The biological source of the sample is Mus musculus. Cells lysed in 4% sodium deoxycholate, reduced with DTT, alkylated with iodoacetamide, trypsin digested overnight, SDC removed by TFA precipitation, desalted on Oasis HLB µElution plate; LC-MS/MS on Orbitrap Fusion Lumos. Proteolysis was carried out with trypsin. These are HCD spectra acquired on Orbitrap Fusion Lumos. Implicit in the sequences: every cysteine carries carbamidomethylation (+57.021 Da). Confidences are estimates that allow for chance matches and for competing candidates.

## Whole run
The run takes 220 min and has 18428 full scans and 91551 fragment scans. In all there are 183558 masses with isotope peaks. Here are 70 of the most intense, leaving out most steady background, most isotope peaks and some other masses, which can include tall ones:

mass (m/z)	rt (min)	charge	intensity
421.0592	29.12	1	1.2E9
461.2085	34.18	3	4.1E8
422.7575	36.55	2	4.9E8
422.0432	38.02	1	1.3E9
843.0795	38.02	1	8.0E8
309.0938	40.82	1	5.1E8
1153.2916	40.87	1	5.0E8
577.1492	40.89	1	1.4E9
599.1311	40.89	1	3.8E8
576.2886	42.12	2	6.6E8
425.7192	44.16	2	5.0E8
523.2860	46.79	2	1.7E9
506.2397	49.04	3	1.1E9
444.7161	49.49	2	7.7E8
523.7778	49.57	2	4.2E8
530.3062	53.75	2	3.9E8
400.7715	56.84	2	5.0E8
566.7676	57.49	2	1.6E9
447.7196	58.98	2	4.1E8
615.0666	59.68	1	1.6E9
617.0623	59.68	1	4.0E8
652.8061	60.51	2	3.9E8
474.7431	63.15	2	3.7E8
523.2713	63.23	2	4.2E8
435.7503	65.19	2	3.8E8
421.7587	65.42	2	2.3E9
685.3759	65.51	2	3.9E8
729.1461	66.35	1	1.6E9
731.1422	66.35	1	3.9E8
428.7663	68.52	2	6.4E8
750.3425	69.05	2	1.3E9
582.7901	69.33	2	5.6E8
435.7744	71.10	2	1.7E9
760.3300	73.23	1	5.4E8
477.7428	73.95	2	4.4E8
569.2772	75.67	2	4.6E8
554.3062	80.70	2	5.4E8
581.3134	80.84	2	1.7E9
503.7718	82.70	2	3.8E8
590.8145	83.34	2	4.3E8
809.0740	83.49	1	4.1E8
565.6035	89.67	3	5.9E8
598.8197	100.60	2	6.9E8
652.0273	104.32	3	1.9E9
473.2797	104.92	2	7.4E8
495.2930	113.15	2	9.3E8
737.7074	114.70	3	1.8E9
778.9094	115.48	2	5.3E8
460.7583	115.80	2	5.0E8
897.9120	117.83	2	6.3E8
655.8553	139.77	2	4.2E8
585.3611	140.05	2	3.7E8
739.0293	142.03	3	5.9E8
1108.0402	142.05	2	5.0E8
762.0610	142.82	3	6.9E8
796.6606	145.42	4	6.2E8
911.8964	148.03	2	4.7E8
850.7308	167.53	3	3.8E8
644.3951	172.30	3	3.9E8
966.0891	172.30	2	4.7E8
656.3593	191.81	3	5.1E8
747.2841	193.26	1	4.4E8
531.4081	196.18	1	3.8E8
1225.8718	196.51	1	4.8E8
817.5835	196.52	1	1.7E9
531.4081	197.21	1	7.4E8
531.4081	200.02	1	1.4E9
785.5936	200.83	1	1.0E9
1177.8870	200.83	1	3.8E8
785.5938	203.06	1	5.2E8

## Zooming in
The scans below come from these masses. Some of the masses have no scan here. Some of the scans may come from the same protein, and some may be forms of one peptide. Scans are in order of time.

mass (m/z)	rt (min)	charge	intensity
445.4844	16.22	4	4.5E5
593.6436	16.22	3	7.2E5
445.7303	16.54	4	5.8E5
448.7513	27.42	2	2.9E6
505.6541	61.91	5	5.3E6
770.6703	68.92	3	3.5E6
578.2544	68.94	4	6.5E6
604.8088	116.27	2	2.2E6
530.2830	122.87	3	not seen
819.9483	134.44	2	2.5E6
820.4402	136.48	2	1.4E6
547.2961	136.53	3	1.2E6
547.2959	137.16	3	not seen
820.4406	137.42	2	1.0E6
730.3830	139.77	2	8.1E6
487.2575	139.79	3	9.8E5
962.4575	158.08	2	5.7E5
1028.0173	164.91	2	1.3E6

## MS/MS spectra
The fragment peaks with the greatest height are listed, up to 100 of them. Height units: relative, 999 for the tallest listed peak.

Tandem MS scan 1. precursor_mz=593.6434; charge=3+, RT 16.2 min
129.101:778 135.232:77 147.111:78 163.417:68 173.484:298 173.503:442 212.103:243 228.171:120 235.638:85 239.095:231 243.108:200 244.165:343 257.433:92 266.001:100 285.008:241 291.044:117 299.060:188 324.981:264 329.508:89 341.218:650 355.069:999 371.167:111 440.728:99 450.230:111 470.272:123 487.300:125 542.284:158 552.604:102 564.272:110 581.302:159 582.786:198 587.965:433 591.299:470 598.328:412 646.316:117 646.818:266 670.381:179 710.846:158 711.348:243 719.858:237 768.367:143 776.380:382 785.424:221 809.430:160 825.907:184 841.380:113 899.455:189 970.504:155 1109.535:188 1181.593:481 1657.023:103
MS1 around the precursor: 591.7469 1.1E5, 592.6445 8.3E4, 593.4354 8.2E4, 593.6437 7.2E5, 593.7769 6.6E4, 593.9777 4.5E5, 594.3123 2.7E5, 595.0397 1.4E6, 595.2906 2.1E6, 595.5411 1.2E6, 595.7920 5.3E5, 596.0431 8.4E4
Peptide: KVNQQPNANDKNSPPK, probability 99%
Source protein: Ubiquitin carboxyl-terminal hydrolase 14 (Usp14, Q9JMA1)
Fragment annotation: y(1)-H2O at 129.101, y(1) at 147.111, int. PN at 212.103, b(2) at 228.171, b(4)++ at 235.638, int. NQ at 243.108, y(2) at 244.165, y(3) at 341.218, int. NQQ at 371.167, b(8)++ at 440.728, y(8)++ at 450.230, b(4) at 470.272, y(5) at 542.284, b(5)-NH3 at 581.302, y(11)-NH3++ at 582.786, p-NH3+++ at 587.965, y(11)++ at 591.299, b(5) at 598.328, y(12)-H2O++ at 646.316, y(12)-NH3++ at 646.818, y(6) at 670.381, b(13)-H2O++ at 710.846, b(13)-NH3++ at 711.348, b(13)++ at 719.858, b(14)++ at 768.367, y(14)++ at 776.380, y(7) at 785.424, b(7) at 809.430, y(15)++ at 825.907, y(8) at 899.455, y(9) at 970.504, b(10) at 1109.535, y(11) at 1181.593

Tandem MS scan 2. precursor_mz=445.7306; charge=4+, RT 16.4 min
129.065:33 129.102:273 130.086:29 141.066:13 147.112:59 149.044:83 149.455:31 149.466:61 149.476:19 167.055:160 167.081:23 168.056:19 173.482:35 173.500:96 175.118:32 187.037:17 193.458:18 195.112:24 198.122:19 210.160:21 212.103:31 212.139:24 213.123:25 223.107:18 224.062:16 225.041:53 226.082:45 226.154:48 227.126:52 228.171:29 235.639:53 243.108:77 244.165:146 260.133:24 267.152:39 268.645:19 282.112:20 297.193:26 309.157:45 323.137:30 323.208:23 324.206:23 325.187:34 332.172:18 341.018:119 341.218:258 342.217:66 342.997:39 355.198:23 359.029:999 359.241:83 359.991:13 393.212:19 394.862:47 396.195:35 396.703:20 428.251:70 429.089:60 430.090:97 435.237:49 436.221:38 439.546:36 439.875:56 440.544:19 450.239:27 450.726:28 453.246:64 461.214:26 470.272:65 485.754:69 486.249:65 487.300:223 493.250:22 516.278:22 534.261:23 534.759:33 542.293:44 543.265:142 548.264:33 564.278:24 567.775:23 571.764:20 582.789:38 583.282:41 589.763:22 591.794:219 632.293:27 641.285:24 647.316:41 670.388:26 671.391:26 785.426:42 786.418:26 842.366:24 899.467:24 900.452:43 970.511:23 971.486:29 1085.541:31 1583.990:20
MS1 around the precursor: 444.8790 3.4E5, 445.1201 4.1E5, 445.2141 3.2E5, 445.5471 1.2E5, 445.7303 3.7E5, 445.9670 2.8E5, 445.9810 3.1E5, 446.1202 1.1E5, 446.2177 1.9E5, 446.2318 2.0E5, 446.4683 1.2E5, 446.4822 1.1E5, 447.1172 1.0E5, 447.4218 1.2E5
Against scan 1, the neutral mass is about 0.98 Da heavier. The peaks in common include scan 1's b(4), b(4)++, y(1), y(2), y(3), y(5), y(6) and y(7). Moved by the same mass, divided by the ion's charge: scan 1's y(8) to 900.452, y(8)++ to 450.726, y(9) to 971.486, y(11)++ to 591.794.
Peptide: KVNQQPNAN[+0.9840]DKNSPPK, probability 85%; alternatively KVNQQPN[+0.9840]ANDKNSPPK, probability 15%
These differ only in where the modification sits.
Source protein: Ubiquitin carboxyl-terminal hydrolase 14 (Usp14, Q9JMA1)
Fragment annotation under the best match: y(1)-H2O at 129.102, y(1)-NH3 at 130.086, y(1) at 147.112, b(2)-H2O at 210.160, y(2)-H2O at 226.154, b(4)-NH3++ at 227.126, b(2) at 228.171, b(4)++ at 235.639, y(2) at 244.165, y(3)-H2O at 323.208, b(3)-H2O at 324.206, b(3)-NH3 at 325.187, y(3) at 341.218, b(3) at 342.217, y(7)++ at 393.212, y(11)+++ at 394.862, b(7)-NH3++ at 396.703, y(4) at 428.251, y(8)++ at 450.726, b(4)-NH3 at 453.246, b(4) at 470.272, y(9)++ at 486.249, y(10)-H2O++ at 534.261, y(10)-NH3++ at 534.759, y(5) at 542.293, y(10)++ at 543.265, y(11)-H2O++ at 582.789, y(11)-NH3++ at 583.282, y(11)++ at 591.794, int. PNAN[+0.9840]DK at 641.285, y(12)-NH3++ at 647.316, y(6) at 670.388, y(7) at 785.426, y(8) at 900.452, y(9) at 971.486, y(10) at 1085.541

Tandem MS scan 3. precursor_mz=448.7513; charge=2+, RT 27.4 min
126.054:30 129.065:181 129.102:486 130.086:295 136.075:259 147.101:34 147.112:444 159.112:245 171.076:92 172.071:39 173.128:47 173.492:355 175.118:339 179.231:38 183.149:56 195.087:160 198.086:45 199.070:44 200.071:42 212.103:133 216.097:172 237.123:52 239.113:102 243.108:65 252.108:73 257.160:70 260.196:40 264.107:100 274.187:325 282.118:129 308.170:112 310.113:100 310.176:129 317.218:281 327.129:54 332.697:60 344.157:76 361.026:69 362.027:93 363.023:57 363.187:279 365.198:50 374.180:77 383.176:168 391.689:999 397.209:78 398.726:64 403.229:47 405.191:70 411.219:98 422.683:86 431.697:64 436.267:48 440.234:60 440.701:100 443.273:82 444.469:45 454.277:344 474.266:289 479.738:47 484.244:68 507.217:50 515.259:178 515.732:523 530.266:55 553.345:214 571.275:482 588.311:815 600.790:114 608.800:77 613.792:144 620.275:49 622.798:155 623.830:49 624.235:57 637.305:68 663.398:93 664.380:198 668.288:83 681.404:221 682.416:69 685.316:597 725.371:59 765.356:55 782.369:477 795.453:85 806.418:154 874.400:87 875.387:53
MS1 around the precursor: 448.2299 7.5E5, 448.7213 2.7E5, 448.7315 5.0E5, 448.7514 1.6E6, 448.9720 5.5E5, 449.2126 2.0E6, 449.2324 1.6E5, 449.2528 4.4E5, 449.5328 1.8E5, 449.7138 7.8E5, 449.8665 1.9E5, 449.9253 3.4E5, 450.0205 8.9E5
Peptide: TNQVHGLK, probability 99%
Source protein: 26S proteasome non-ATPase regulatory subunit 7 (Psmd7, P26516)
Fragment annotation: y(1)-H2O at 129.102, y(1)-NH3 at 130.086, y(1) at 147.112, b(2)-H2O at 198.086, b(2)-NH3 at 199.070, b(2) at 216.097, y(2) at 260.196, y(3) at 317.218, b(3)-NH3 at 327.129, y(6)-NH3++ at 332.697, b(3) at 344.157, y(4)-H2O at 436.267, p-NH3++ at 440.234, y(4) at 454.277, y(5) at 553.345, b(6)-NH3 at 620.275, b(6) at 637.305, y(6)-NH3 at 664.380, y(6) at 681.404, y(7) at 795.453

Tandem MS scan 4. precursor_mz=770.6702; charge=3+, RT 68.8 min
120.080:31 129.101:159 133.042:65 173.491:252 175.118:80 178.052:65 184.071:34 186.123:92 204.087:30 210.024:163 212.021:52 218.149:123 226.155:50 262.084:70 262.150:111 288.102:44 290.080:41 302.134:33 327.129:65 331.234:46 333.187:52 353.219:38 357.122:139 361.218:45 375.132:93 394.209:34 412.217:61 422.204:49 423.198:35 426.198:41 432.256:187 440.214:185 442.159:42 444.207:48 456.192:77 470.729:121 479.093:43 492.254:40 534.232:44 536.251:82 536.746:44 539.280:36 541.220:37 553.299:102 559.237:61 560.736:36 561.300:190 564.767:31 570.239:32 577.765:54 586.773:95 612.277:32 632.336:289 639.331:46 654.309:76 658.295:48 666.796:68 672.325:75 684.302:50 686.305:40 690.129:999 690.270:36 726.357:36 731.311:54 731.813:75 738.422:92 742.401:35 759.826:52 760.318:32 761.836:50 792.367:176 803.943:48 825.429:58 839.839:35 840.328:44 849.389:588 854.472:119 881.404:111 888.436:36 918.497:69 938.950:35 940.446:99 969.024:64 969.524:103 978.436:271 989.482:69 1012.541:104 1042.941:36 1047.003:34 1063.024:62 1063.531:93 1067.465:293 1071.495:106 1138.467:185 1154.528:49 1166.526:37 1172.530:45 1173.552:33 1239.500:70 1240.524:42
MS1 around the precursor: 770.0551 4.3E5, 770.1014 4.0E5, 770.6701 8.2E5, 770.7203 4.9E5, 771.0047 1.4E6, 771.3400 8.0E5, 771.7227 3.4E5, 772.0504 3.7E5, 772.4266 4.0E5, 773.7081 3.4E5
Peptide: PKHEFSVDMTCEGCAEAVSR, probability 99%
Source protein: Copper transport protein ATOX1 (Atox1, O08997)
Fragment annotation: immonium F at 120.080, immonium C(cam) at 133.042, y(1) at 175.118, b(2) at 226.155, y(2) at 262.150, int. SVD at 302.134, y(3) at 361.218, y(4) at 432.256, b(8)++ at 470.729, b(4) at 492.254, b(9)++ at 536.251, y(10)-H2O++ at 560.736, y(5) at 561.300, b(10)-H2O++ at 577.765, b(10)++ at 586.773, y(6) at 632.336, b(5) at 639.331, b(11)++ at 666.796, b(6) at 726.357, b(12)++ at 731.311, b(12)++ M+1 at 731.813, b(13)++ at 759.826, y(7) at 792.367, b(7) at 825.429, b(14)++ at 839.839, y(8) at 849.389, b(8) at 940.446, y(9) at 978.436, y(18)++ at 1042.941, b(9) at 1071.495, y(10) at 1138.467, b(10)-H2O at 1154.528, b(10) at 1172.530, y(11) at 1239.500

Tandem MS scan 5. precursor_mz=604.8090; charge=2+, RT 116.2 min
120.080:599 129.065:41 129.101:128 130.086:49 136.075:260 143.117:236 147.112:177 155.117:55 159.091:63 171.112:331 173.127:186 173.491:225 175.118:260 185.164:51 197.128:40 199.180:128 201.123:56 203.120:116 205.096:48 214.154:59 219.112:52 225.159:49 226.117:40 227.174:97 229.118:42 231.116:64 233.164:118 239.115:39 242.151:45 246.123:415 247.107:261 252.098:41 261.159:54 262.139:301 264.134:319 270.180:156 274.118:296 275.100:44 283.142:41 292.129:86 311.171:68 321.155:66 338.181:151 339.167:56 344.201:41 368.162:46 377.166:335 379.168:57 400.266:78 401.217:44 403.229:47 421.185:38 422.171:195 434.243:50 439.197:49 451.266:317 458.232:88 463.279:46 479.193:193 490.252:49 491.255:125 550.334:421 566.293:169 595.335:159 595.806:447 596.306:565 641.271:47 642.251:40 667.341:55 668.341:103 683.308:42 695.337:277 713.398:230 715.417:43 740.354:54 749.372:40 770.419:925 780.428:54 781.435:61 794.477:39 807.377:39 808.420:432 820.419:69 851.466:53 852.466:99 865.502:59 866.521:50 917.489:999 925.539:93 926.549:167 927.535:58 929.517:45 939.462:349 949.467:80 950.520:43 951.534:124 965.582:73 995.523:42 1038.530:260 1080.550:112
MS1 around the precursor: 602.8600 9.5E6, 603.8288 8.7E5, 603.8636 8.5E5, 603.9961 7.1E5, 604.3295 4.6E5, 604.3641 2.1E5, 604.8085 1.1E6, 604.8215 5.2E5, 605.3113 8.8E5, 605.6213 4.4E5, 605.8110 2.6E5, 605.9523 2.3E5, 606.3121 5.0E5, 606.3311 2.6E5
Peptide: QYFGYVLYR, probability 99%
Source protein: Beta-galactosidase (Glb1, P23780)
Fragment annotation: immonium F at 120.080, immonium Y at 136.075, y(1) at 175.118, int. FG at 205.096, a(2) at 264.134, b(2)-H2O at 274.118, b(2)-NH3 at 275.100, b(2) at 292.129, y(2)-NH3 at 321.155, y(2) at 338.181, int. YFG at 368.162, b(3)-H2O at 421.185, b(3)-NH3 at 422.171, y(3)-NH3 at 434.243, b(3) at 439.197, y(3) at 451.266, b(4)-NH3 at 479.193, y(4) at 550.334, p-H2O++ at 595.806, p-H2O++ M+1 at 596.306, b(5)-H2O at 641.271, b(5)-NH3 at 642.251, y(5) at 713.398, y(6) at 770.419, y(7) at 917.489, y(8) at 1080.550

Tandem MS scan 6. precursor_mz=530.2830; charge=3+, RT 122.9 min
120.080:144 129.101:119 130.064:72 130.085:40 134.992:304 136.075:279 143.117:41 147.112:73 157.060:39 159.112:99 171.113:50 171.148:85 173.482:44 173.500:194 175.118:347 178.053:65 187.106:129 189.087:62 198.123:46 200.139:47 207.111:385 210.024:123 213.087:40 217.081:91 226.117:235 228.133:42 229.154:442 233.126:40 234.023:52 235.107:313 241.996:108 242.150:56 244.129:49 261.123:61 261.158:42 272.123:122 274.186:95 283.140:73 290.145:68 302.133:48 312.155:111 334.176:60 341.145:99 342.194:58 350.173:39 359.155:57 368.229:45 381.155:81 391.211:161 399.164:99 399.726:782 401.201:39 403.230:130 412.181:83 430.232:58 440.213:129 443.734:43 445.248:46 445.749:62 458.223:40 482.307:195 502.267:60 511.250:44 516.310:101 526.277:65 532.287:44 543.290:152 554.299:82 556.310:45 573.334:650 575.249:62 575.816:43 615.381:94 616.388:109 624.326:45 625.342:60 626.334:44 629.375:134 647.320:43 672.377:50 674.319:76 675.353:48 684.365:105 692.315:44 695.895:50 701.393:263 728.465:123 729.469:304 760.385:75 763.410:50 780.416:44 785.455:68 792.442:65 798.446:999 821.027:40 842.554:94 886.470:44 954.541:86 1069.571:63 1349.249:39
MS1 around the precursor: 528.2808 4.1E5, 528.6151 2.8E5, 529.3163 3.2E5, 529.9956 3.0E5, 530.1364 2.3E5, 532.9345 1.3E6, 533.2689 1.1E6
Peptide: AYVSVDGVPQGILDR, probability 99%
Source protein: Beta-galactosidase (Glb1, P23780)
Fragment annotation: immonium Y at 136.075, int. GI-CO at 143.117, int. VS-CO at 159.112, int. GI at 171.113, y(1) at 175.118, int. VS at 187.106, int. PQ-CO at 198.123, a(2) at 207.111, int. PQ at 226.117, b(2) at 235.107, int. VDG at 272.123, int. PQG at 283.140, y(2) at 290.145, int. SVD at 302.133, b(3) at 334.176, y(6)-H2O++ at 342.194, int. YVS at 350.173, int. SVDG at 359.155, y(7)-NH3++ at 391.211, y(7)++ at 399.726, int. VSVD at 401.201, y(3) at 403.230, b(5)-H2O at 502.267, y(4) at 516.310, y(10)-H2O++ at 526.277, y(5)-NH3 at 556.310, y(5) at 573.334, y(11)-H2O++ at 575.816, b(7)-H2O at 674.319, y(6)-NH3 at 684.365, b(7) at 692.315, y(6) at 701.393, y(7) at 798.446, y(9) at 954.541, y(10) at 1069.571

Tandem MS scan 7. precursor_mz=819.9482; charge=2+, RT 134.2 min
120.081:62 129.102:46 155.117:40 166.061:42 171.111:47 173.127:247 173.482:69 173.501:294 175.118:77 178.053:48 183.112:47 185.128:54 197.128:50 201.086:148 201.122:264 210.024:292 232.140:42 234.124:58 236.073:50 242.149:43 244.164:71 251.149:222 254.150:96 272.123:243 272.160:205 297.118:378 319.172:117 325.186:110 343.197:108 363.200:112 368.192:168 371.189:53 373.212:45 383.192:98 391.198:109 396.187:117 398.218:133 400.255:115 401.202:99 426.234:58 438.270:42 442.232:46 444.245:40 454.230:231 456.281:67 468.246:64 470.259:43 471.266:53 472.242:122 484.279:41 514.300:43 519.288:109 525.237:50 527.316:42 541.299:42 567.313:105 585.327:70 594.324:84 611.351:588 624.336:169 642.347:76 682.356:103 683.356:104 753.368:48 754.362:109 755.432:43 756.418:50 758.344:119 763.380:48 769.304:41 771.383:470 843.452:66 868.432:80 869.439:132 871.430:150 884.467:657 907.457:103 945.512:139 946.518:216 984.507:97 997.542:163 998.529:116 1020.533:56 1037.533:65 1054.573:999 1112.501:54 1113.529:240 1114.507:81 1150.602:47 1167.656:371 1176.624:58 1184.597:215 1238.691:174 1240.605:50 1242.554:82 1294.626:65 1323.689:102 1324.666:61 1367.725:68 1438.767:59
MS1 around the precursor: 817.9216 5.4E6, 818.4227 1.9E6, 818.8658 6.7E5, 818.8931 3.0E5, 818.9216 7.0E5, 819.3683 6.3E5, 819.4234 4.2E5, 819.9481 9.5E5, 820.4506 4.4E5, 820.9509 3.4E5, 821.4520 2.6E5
Peptide: TVAEALGILCPNGPVK, probability 99%
Source protein: Beta-galactosidase (Glb1, P23780)
Fragment annotation: y(1)-H2O at 129.102, int. VA at 171.111, a(2) at 173.127, b(2)-H2O at 183.112, int. AL at 185.128, int. PV at 197.128, int. AE at 201.086, b(2) at 201.122, int. ALG at 242.149, a(3) at 244.164, b(3)-H2O at 254.150, int. AEA at 272.123, b(3) at 272.160, int. NGPV at 368.192, int. VAEA at 371.189, b(4)-H2O at 383.192, y(4) at 400.255, b(4) at 401.202, a(5) at 444.245, b(5)-H2O at 454.230, b(5) at 472.242, y(5) at 514.300, b(6)-H2O at 567.313, b(6) at 585.327, y(6)-NH3 at 594.324, y(6) at 611.351, b(7)-H2O at 624.336, b(7) at 642.347, y(7)-NH3 at 754.362, b(8) at 755.432, y(7) at 771.383, y(8) at 884.467, y(9) at 997.542, y(10)-NH3 at 1037.533, y(10) at 1054.573, y(11) at 1167.656, y(12) at 1238.691, y(13) at 1367.725, y(14) at 1438.767

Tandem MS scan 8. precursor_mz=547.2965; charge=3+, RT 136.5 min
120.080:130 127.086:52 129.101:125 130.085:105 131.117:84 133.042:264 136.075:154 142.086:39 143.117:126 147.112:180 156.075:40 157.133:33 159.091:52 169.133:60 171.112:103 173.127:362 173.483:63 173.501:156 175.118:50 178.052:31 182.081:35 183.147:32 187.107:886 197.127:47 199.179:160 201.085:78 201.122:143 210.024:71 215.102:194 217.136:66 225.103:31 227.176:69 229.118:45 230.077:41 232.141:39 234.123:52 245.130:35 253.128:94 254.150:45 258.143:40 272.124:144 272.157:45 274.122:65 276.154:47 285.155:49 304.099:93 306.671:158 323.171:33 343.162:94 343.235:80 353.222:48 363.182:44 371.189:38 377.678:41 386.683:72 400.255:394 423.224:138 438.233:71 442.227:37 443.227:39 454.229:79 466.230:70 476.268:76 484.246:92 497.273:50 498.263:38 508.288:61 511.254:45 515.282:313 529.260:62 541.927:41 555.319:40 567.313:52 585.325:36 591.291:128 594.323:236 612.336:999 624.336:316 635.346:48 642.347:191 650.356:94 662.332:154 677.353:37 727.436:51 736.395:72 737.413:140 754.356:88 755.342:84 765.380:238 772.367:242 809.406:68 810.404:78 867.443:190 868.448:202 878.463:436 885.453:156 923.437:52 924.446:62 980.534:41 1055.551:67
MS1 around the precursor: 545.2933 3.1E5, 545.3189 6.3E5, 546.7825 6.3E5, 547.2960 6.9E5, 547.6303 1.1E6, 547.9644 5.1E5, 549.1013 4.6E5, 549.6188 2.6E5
Relative to scan 7, this peptide measures about 0.99 Da heavier. Shared peaks include scan 7's b(2), b(3), b(6), b(7) and y(4). Shifted by that mass: scan 7's y(5) to 515.282, y(6) to 612.336, y(7) to 772.367, y(8) to 885.453, y(10) to 1055.551.
Peptide: TVAEALGILCPN[+0.9840]GPVK, probability 99%
Source protein: Beta-galactosidase (Glb1, P23780)
Fragment annotation: y(1)-H2O at 129.101, y(1)-NH3 at 130.085, immonium C(cam) at 133.042, y(1) at 147.112, a(2) at 173.127, b(2) at 201.122, b(3)-H2O at 254.150, y(5)++ at 258.143, int. AEA at 272.124, b(3) at 272.157, y(6)++ at 306.671, y(3) at 343.235, int. VAEA at 371.189, y(7)++ at 386.683, y(4) at 400.255, y(8)++ at 443.227, b(5)-H2O at 454.229, int. PN[+0.9840]GPV at 466.230, y(5)-NH3 at 498.263, y(5) at 515.282, b(6)-H2O at 567.313, b(6) at 585.325, y(6) at 612.336, b(7)-H2O at 624.336, b(7) at 642.347, b(8)-H2O at 737.413, y(7)-NH3 at 755.342, y(7) at 772.367, y(8) at 885.453, y(10) at 1055.551

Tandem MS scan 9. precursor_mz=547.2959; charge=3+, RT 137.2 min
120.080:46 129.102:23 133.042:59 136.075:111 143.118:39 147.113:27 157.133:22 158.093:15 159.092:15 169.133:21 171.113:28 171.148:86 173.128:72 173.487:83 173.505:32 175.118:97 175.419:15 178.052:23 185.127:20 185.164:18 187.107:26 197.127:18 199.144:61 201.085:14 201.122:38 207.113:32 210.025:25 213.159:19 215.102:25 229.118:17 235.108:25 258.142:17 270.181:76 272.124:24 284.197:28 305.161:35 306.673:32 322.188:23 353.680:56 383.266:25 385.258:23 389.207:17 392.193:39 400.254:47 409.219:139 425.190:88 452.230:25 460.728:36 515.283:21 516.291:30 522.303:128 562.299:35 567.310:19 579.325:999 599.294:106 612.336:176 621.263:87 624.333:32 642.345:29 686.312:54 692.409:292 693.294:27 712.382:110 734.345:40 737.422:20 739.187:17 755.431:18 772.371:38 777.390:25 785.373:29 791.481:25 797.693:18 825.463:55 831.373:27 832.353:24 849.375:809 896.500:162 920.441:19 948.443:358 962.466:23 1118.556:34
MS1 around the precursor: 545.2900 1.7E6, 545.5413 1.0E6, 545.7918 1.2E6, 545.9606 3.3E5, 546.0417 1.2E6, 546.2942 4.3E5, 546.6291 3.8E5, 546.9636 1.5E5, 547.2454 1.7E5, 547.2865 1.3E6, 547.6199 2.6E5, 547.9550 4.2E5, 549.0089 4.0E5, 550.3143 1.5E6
Same precursor as scan 8. The peaks in common include that scan's b(7), y(1), y(4), y(5), y(5)++, y(6), y(6)++ and y(7).
Peptide: TVAEALGILCPN[+0.9840]GPVK, probability 85%
Source protein: Beta-galactosidase (Glb1, P23780)
Fragment annotation: y(1)-H2O at 129.102, immonium C(cam) at 133.042, y(1) at 147.113, a(2) at 173.128, b(2) at 201.122, y(5)++ at 258.142, y(6)++ at 306.673, y(4) at 400.254, y(5) at 515.283, b(6)-H2O at 567.310, y(6) at 612.336, b(7)-H2O at 624.333, b(7) at 642.345, b(8)-H2O at 737.422, b(8) at 755.431, y(7) at 772.371

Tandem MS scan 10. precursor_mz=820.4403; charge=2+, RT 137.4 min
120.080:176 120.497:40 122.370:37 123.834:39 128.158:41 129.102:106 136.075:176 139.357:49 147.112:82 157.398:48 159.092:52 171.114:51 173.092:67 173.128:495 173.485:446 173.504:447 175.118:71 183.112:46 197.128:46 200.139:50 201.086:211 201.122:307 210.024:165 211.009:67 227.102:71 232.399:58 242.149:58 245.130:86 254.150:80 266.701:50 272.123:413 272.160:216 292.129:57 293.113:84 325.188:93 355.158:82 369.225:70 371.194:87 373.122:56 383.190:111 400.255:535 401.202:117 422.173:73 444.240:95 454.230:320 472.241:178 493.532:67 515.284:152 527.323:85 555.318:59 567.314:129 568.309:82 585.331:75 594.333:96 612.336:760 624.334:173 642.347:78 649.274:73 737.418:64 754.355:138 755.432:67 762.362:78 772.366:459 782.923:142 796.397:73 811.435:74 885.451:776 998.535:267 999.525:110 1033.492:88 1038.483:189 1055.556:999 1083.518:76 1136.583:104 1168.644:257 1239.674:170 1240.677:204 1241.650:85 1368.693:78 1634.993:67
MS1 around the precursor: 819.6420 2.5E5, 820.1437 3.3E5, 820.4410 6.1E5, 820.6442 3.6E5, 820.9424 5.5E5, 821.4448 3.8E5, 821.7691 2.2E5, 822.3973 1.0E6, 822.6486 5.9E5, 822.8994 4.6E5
Same neutral mass as scan 9, in a different charge state and at about the same time. Recurring here: scan 9's b(2), b(7), b(8), y(1), y(4), y(5), y(6) and y(7).
Peptide: TVAEALGILCPN[+0.9840]GPVK, probability 99%
Source protein: Beta-galactosidase (Glb1, P23780)
Fragment annotation: y(1)-H2O at 129.102, y(1) at 147.112, int. VA at 171.114, int. AE-CO at 173.092, a(2) at 173.128, b(2)-H2O at 183.112, int. PV at 197.128, int. AE at 201.086, b(2) at 201.122, int. ALG at 242.149, b(3)-H2O at 254.150, int. AEA at 272.123, b(3) at 272.160, int. VAEA at 371.194, b(4)-H2O at 383.190, y(4) at 400.255, b(4) at 401.202, b(5)-H2O at 454.230, b(5) at 472.241, y(5) at 515.284, b(6)-H2O at 567.314, b(6) at 585.331, y(6) at 612.336, b(7)-H2O at 624.334, b(7) at 642.347, b(8)-H2O at 737.418, b(8) at 755.432, y(7) at 772.366, p-H2O++ at 811.435, y(8) at 885.451, y(9) at 998.535, y(10) at 1055.556, y(11) at 1168.644, y(12) at 1239.674, y(12) M+1 at 1240.677

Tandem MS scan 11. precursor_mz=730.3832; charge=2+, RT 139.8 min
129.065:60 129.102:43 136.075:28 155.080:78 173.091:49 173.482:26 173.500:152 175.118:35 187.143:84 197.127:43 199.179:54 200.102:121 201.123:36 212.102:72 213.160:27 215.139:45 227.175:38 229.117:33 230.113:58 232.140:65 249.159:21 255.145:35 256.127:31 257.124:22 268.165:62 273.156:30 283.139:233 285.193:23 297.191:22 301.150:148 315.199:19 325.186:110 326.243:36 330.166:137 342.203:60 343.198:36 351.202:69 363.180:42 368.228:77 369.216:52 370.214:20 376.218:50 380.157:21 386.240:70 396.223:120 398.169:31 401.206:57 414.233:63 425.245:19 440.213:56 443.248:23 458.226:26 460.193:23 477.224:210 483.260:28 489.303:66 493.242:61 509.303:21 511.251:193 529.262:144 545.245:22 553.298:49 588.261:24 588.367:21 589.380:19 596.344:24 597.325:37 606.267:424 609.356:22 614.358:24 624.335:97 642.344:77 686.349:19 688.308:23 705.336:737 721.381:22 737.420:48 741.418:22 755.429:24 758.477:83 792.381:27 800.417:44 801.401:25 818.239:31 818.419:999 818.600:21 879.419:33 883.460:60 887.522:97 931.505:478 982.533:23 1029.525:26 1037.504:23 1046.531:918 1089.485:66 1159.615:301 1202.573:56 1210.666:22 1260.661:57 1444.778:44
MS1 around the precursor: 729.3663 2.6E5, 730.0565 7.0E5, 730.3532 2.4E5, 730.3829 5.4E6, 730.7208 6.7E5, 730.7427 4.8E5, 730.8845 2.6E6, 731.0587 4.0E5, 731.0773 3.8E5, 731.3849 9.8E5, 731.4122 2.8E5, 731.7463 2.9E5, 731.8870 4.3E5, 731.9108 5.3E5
Peptide: AGATLDILVENMGR, probability 99%
Source protein: Beta-galactosidase (Glb1, P23780)
Fragment annotation: b(2) at 129.065, int. AT-H2O at 155.080, int. AT at 173.091, y(1) at 175.118, int. TL-CO at 187.143, int. TL-H2O at 197.127, int. IL-CO at 199.179, b(3) at 200.102, int. LD-CO at 201.123, int. GAT-H2O at 212.102, int. LV at 213.160, int. TL at 215.139, int. IL at 227.175, int. LD at 229.117, int. GAT at 230.113, y(2) at 232.140, a(4) at 273.156, b(4)-H2O at 283.139, b(4) at 301.150, int. ILV at 326.243, int. TLD at 330.166, int. LDI at 342.203, int. GATL at 343.198, y(3) at 363.180, a(5) at 386.240, b(5)-H2O at 396.223, int. ATLD at 401.206, b(5) at 414.233, int. TLDI at 443.248, y(4)-NH3 at 460.193, y(4) at 477.224, b(6)-H2O at 511.251, b(6) at 529.262, y(5)-H2O at 588.261, y(5) at 606.267, b(7)-H2O at 624.335, b(7) at 642.344, y(13)-NH3++ at 686.349, y(6)-NH3 at 688.308, y(6) at 705.336, p-H2O++ at 721.381, b(8)-H2O at 737.420, b(8) at 755.429, y(7)-H2O at 800.417, y(7)-NH3 at 801.401, y(7) at 818.419, y(8) at 931.505, y(9) at 1046.531, y(10) at 1159.615, y(11) at 1260.661
Probably co-isolated: KLGGTIDDCELVEGLVLTQK/3 at m/z 730.06, with y(3) at 376.218, y(4) at 489.303, y(5) at 588.367, y(7) at 758.477, y(8) at 887.522, b(10) at 1089.485, b(11) at 1202.573

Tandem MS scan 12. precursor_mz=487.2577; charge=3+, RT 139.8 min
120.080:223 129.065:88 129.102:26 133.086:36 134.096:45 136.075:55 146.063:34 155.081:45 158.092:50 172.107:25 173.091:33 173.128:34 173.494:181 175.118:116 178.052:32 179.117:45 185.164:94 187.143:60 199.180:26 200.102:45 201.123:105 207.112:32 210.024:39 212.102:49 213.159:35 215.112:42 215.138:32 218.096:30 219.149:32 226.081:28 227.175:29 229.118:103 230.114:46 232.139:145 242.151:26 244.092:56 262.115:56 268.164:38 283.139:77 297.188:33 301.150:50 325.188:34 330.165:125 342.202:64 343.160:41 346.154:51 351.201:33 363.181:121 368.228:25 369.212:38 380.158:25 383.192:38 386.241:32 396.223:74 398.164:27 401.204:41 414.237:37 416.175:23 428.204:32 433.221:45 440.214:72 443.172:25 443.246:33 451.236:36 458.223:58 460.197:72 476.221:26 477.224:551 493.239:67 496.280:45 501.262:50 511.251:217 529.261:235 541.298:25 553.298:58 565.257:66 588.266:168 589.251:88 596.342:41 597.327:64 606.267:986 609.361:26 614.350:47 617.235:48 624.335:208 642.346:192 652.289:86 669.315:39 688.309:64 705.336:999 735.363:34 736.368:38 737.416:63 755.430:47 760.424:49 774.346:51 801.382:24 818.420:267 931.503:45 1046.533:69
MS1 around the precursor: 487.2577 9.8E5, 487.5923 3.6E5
Same neutral mass as scan 11, in a different charge state and at about the same time. Shared peaks include scan 11's y(2), y(3), y(4), y(5), y(6), y(7), y(8) and y(9).
Peptide: AGATLDILVENMGR, probability 99%
Source protein: Beta-galactosidase (Glb1, P23780)
Fragment annotation: b(2) at 129.065, int. AT-H2O at 155.081, y(1)-NH3 at 158.092, a(3) at 172.107, int. AT at 173.091, y(1) at 175.118, int. LV-CO at 185.164, int. TL-CO at 187.143, int. IL-CO at 199.180, b(3) at 200.102, int. LD-CO at 201.123, int. GAT-H2O at 212.102, int. LV at 213.159, y(2)-NH3 at 215.112, int. TL at 215.138, int. EN-H2O at 226.081, int. IL at 227.175, int. LD at 229.118, int. GAT at 230.114, y(2) at 232.139, int. EN at 244.092, b(4)-H2O at 283.139, b(4) at 301.150, int. TLD at 330.165, int. LDI at 342.202, int. VEN at 343.160, y(3)-NH3 at 346.154, y(3) at 363.181, a(5) at 386.241, b(5)-H2O at 396.223, y(7)-NH3++ at 401.204, b(5) at 414.237, y(4)-NH3 at 460.197, y(4) at 477.224, b(6)-H2O at 511.251, b(6) at 529.261, y(5) at 606.267, a(7) at 614.350, b(7)-H2O at 624.335, b(7) at 642.346, y(6)-NH3 at 688.309, y(6) at 705.336, b(8)-H2O at 737.416, b(8) at 755.430, y(7)-NH3 at 801.382, y(7) at 818.420, y(8) at 931.503, y(9) at 1046.533

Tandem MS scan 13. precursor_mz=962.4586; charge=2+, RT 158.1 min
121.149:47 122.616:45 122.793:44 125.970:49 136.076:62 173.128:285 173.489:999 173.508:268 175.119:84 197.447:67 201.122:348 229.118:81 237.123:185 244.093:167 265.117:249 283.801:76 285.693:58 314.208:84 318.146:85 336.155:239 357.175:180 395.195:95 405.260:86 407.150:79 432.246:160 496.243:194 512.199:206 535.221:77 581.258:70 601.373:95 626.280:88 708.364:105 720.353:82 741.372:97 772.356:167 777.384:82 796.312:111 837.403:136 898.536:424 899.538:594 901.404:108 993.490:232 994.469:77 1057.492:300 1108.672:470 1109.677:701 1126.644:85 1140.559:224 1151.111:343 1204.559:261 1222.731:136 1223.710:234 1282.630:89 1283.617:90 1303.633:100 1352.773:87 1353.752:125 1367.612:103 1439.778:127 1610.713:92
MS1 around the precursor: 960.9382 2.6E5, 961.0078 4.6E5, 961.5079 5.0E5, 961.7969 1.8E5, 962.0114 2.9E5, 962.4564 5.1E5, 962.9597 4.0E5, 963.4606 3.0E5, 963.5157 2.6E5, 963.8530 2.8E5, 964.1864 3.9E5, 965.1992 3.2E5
Peptide: SLIDQYFGVEFETTM[+15.9949]K, probability 99%
Source protein: Ubiquitin carboxyl-terminal hydrolase 14 (Usp14, Q9JMA1)
Fragment annotation: immonium Y at 136.076, a(2) at 173.128, b(2) at 201.122, b(3) at 314.208, int. IDQ at 357.175, y(3) at 395.195, y(4)-CH4SO at 432.246, y(4) at 496.243, b(6) at 720.353, y(6) at 772.356, y(7)-CH4SO at 837.403, y(7) at 901.404, y(9)-CH4SO at 993.490, y(9) at 1057.492, y(10)-CH4SO at 1140.559, y(10) at 1204.559, y(11) at 1367.612, y(13) at 1610.713

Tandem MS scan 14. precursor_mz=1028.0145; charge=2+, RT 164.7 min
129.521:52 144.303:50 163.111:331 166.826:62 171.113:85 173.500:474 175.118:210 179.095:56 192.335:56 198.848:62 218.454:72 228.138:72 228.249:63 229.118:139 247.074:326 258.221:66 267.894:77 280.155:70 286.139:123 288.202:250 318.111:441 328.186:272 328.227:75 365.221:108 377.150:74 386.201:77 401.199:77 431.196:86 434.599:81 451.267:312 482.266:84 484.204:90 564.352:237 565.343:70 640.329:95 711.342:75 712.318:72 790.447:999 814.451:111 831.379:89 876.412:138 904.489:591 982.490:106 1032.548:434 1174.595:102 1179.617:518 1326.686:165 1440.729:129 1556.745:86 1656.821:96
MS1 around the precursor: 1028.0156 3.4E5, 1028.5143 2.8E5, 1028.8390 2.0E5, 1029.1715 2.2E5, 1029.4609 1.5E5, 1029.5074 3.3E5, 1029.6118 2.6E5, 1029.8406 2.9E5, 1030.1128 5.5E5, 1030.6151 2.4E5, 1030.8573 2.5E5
Peptide: LDVATDNFFQNPELYIR, probability 99%
Source protein: DCN1-like protein 1 (Dcun1d1, Q9QZ73)
Fragment annotation: int. VA at 171.113, y(1) at 175.118, b(2) at 229.118, int. DVA at 286.139, y(2) at 288.202, b(3) at 328.186, y(3) at 451.267, b(5)-H2O at 482.266, y(4) at 564.352, b(7)-NH3 at 712.318, y(6) at 790.447, b(8) at 876.412, y(7) at 904.489, y(8) at 1032.548, y(9) at 1179.617, y(10) at 1326.686, y(11) at 1440.729

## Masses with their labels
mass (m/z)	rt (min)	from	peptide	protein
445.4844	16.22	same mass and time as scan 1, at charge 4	KVNQQPNANDKNSPPK	Usp14
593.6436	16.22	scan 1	KVNQQPNANDKNSPPK	Usp14
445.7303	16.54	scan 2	KVNQQPNAN[+0.9840]DKNSPPK (site uncertain)	Usp14
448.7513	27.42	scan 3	TNQVHGLK	Psmd7
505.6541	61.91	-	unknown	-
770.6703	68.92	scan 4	PKHEFSVDMTCEGCAEAVSR	Atox1
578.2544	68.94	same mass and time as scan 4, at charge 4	PKHEFSVDMTCEGCAEAVSR	Atox1
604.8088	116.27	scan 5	QYFGYVLYR	Glb1
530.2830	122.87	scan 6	AYVSVDGVPQGILDR	Glb1
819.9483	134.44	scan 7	TVAEALGILCPNGPVK	Glb1
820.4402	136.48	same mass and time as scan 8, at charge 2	TVAEALGILCPN[+0.9840]GPVK	Glb1
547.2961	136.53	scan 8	TVAEALGILCPN[+0.9840]GPVK	Glb1
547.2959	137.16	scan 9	TVAEALGILCPN[+0.9840]GPVK	Glb1
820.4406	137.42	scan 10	TVAEALGILCPN[+0.9840]GPVK	Glb1
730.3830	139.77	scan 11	AGATLDILVENMGR	Glb1
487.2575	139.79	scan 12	AGATLDILVENMGR	Glb1
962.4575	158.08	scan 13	SLIDQYFGVEFETTM[+15.9949]K	Usp14
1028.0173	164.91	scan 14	LDVATDNFFQNPELYIR	Dcun1d1

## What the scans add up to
- Scans 1, 2 and 13: 2 peptides of Ubiquitin carboxyl-terminal hydrolase 14 (Usp14, Q9JMA1). These scans cover residues 241-256 and 381-396 of its 493 residues.
- Scans 5, 6, 7, 8, 9, 10, 11 and 12: 4 peptides of Beta-galactosidase (Glb1, P23780). These scans cover residues 385-400, 412-420, 445-459 and 471-484 of its 647 residues.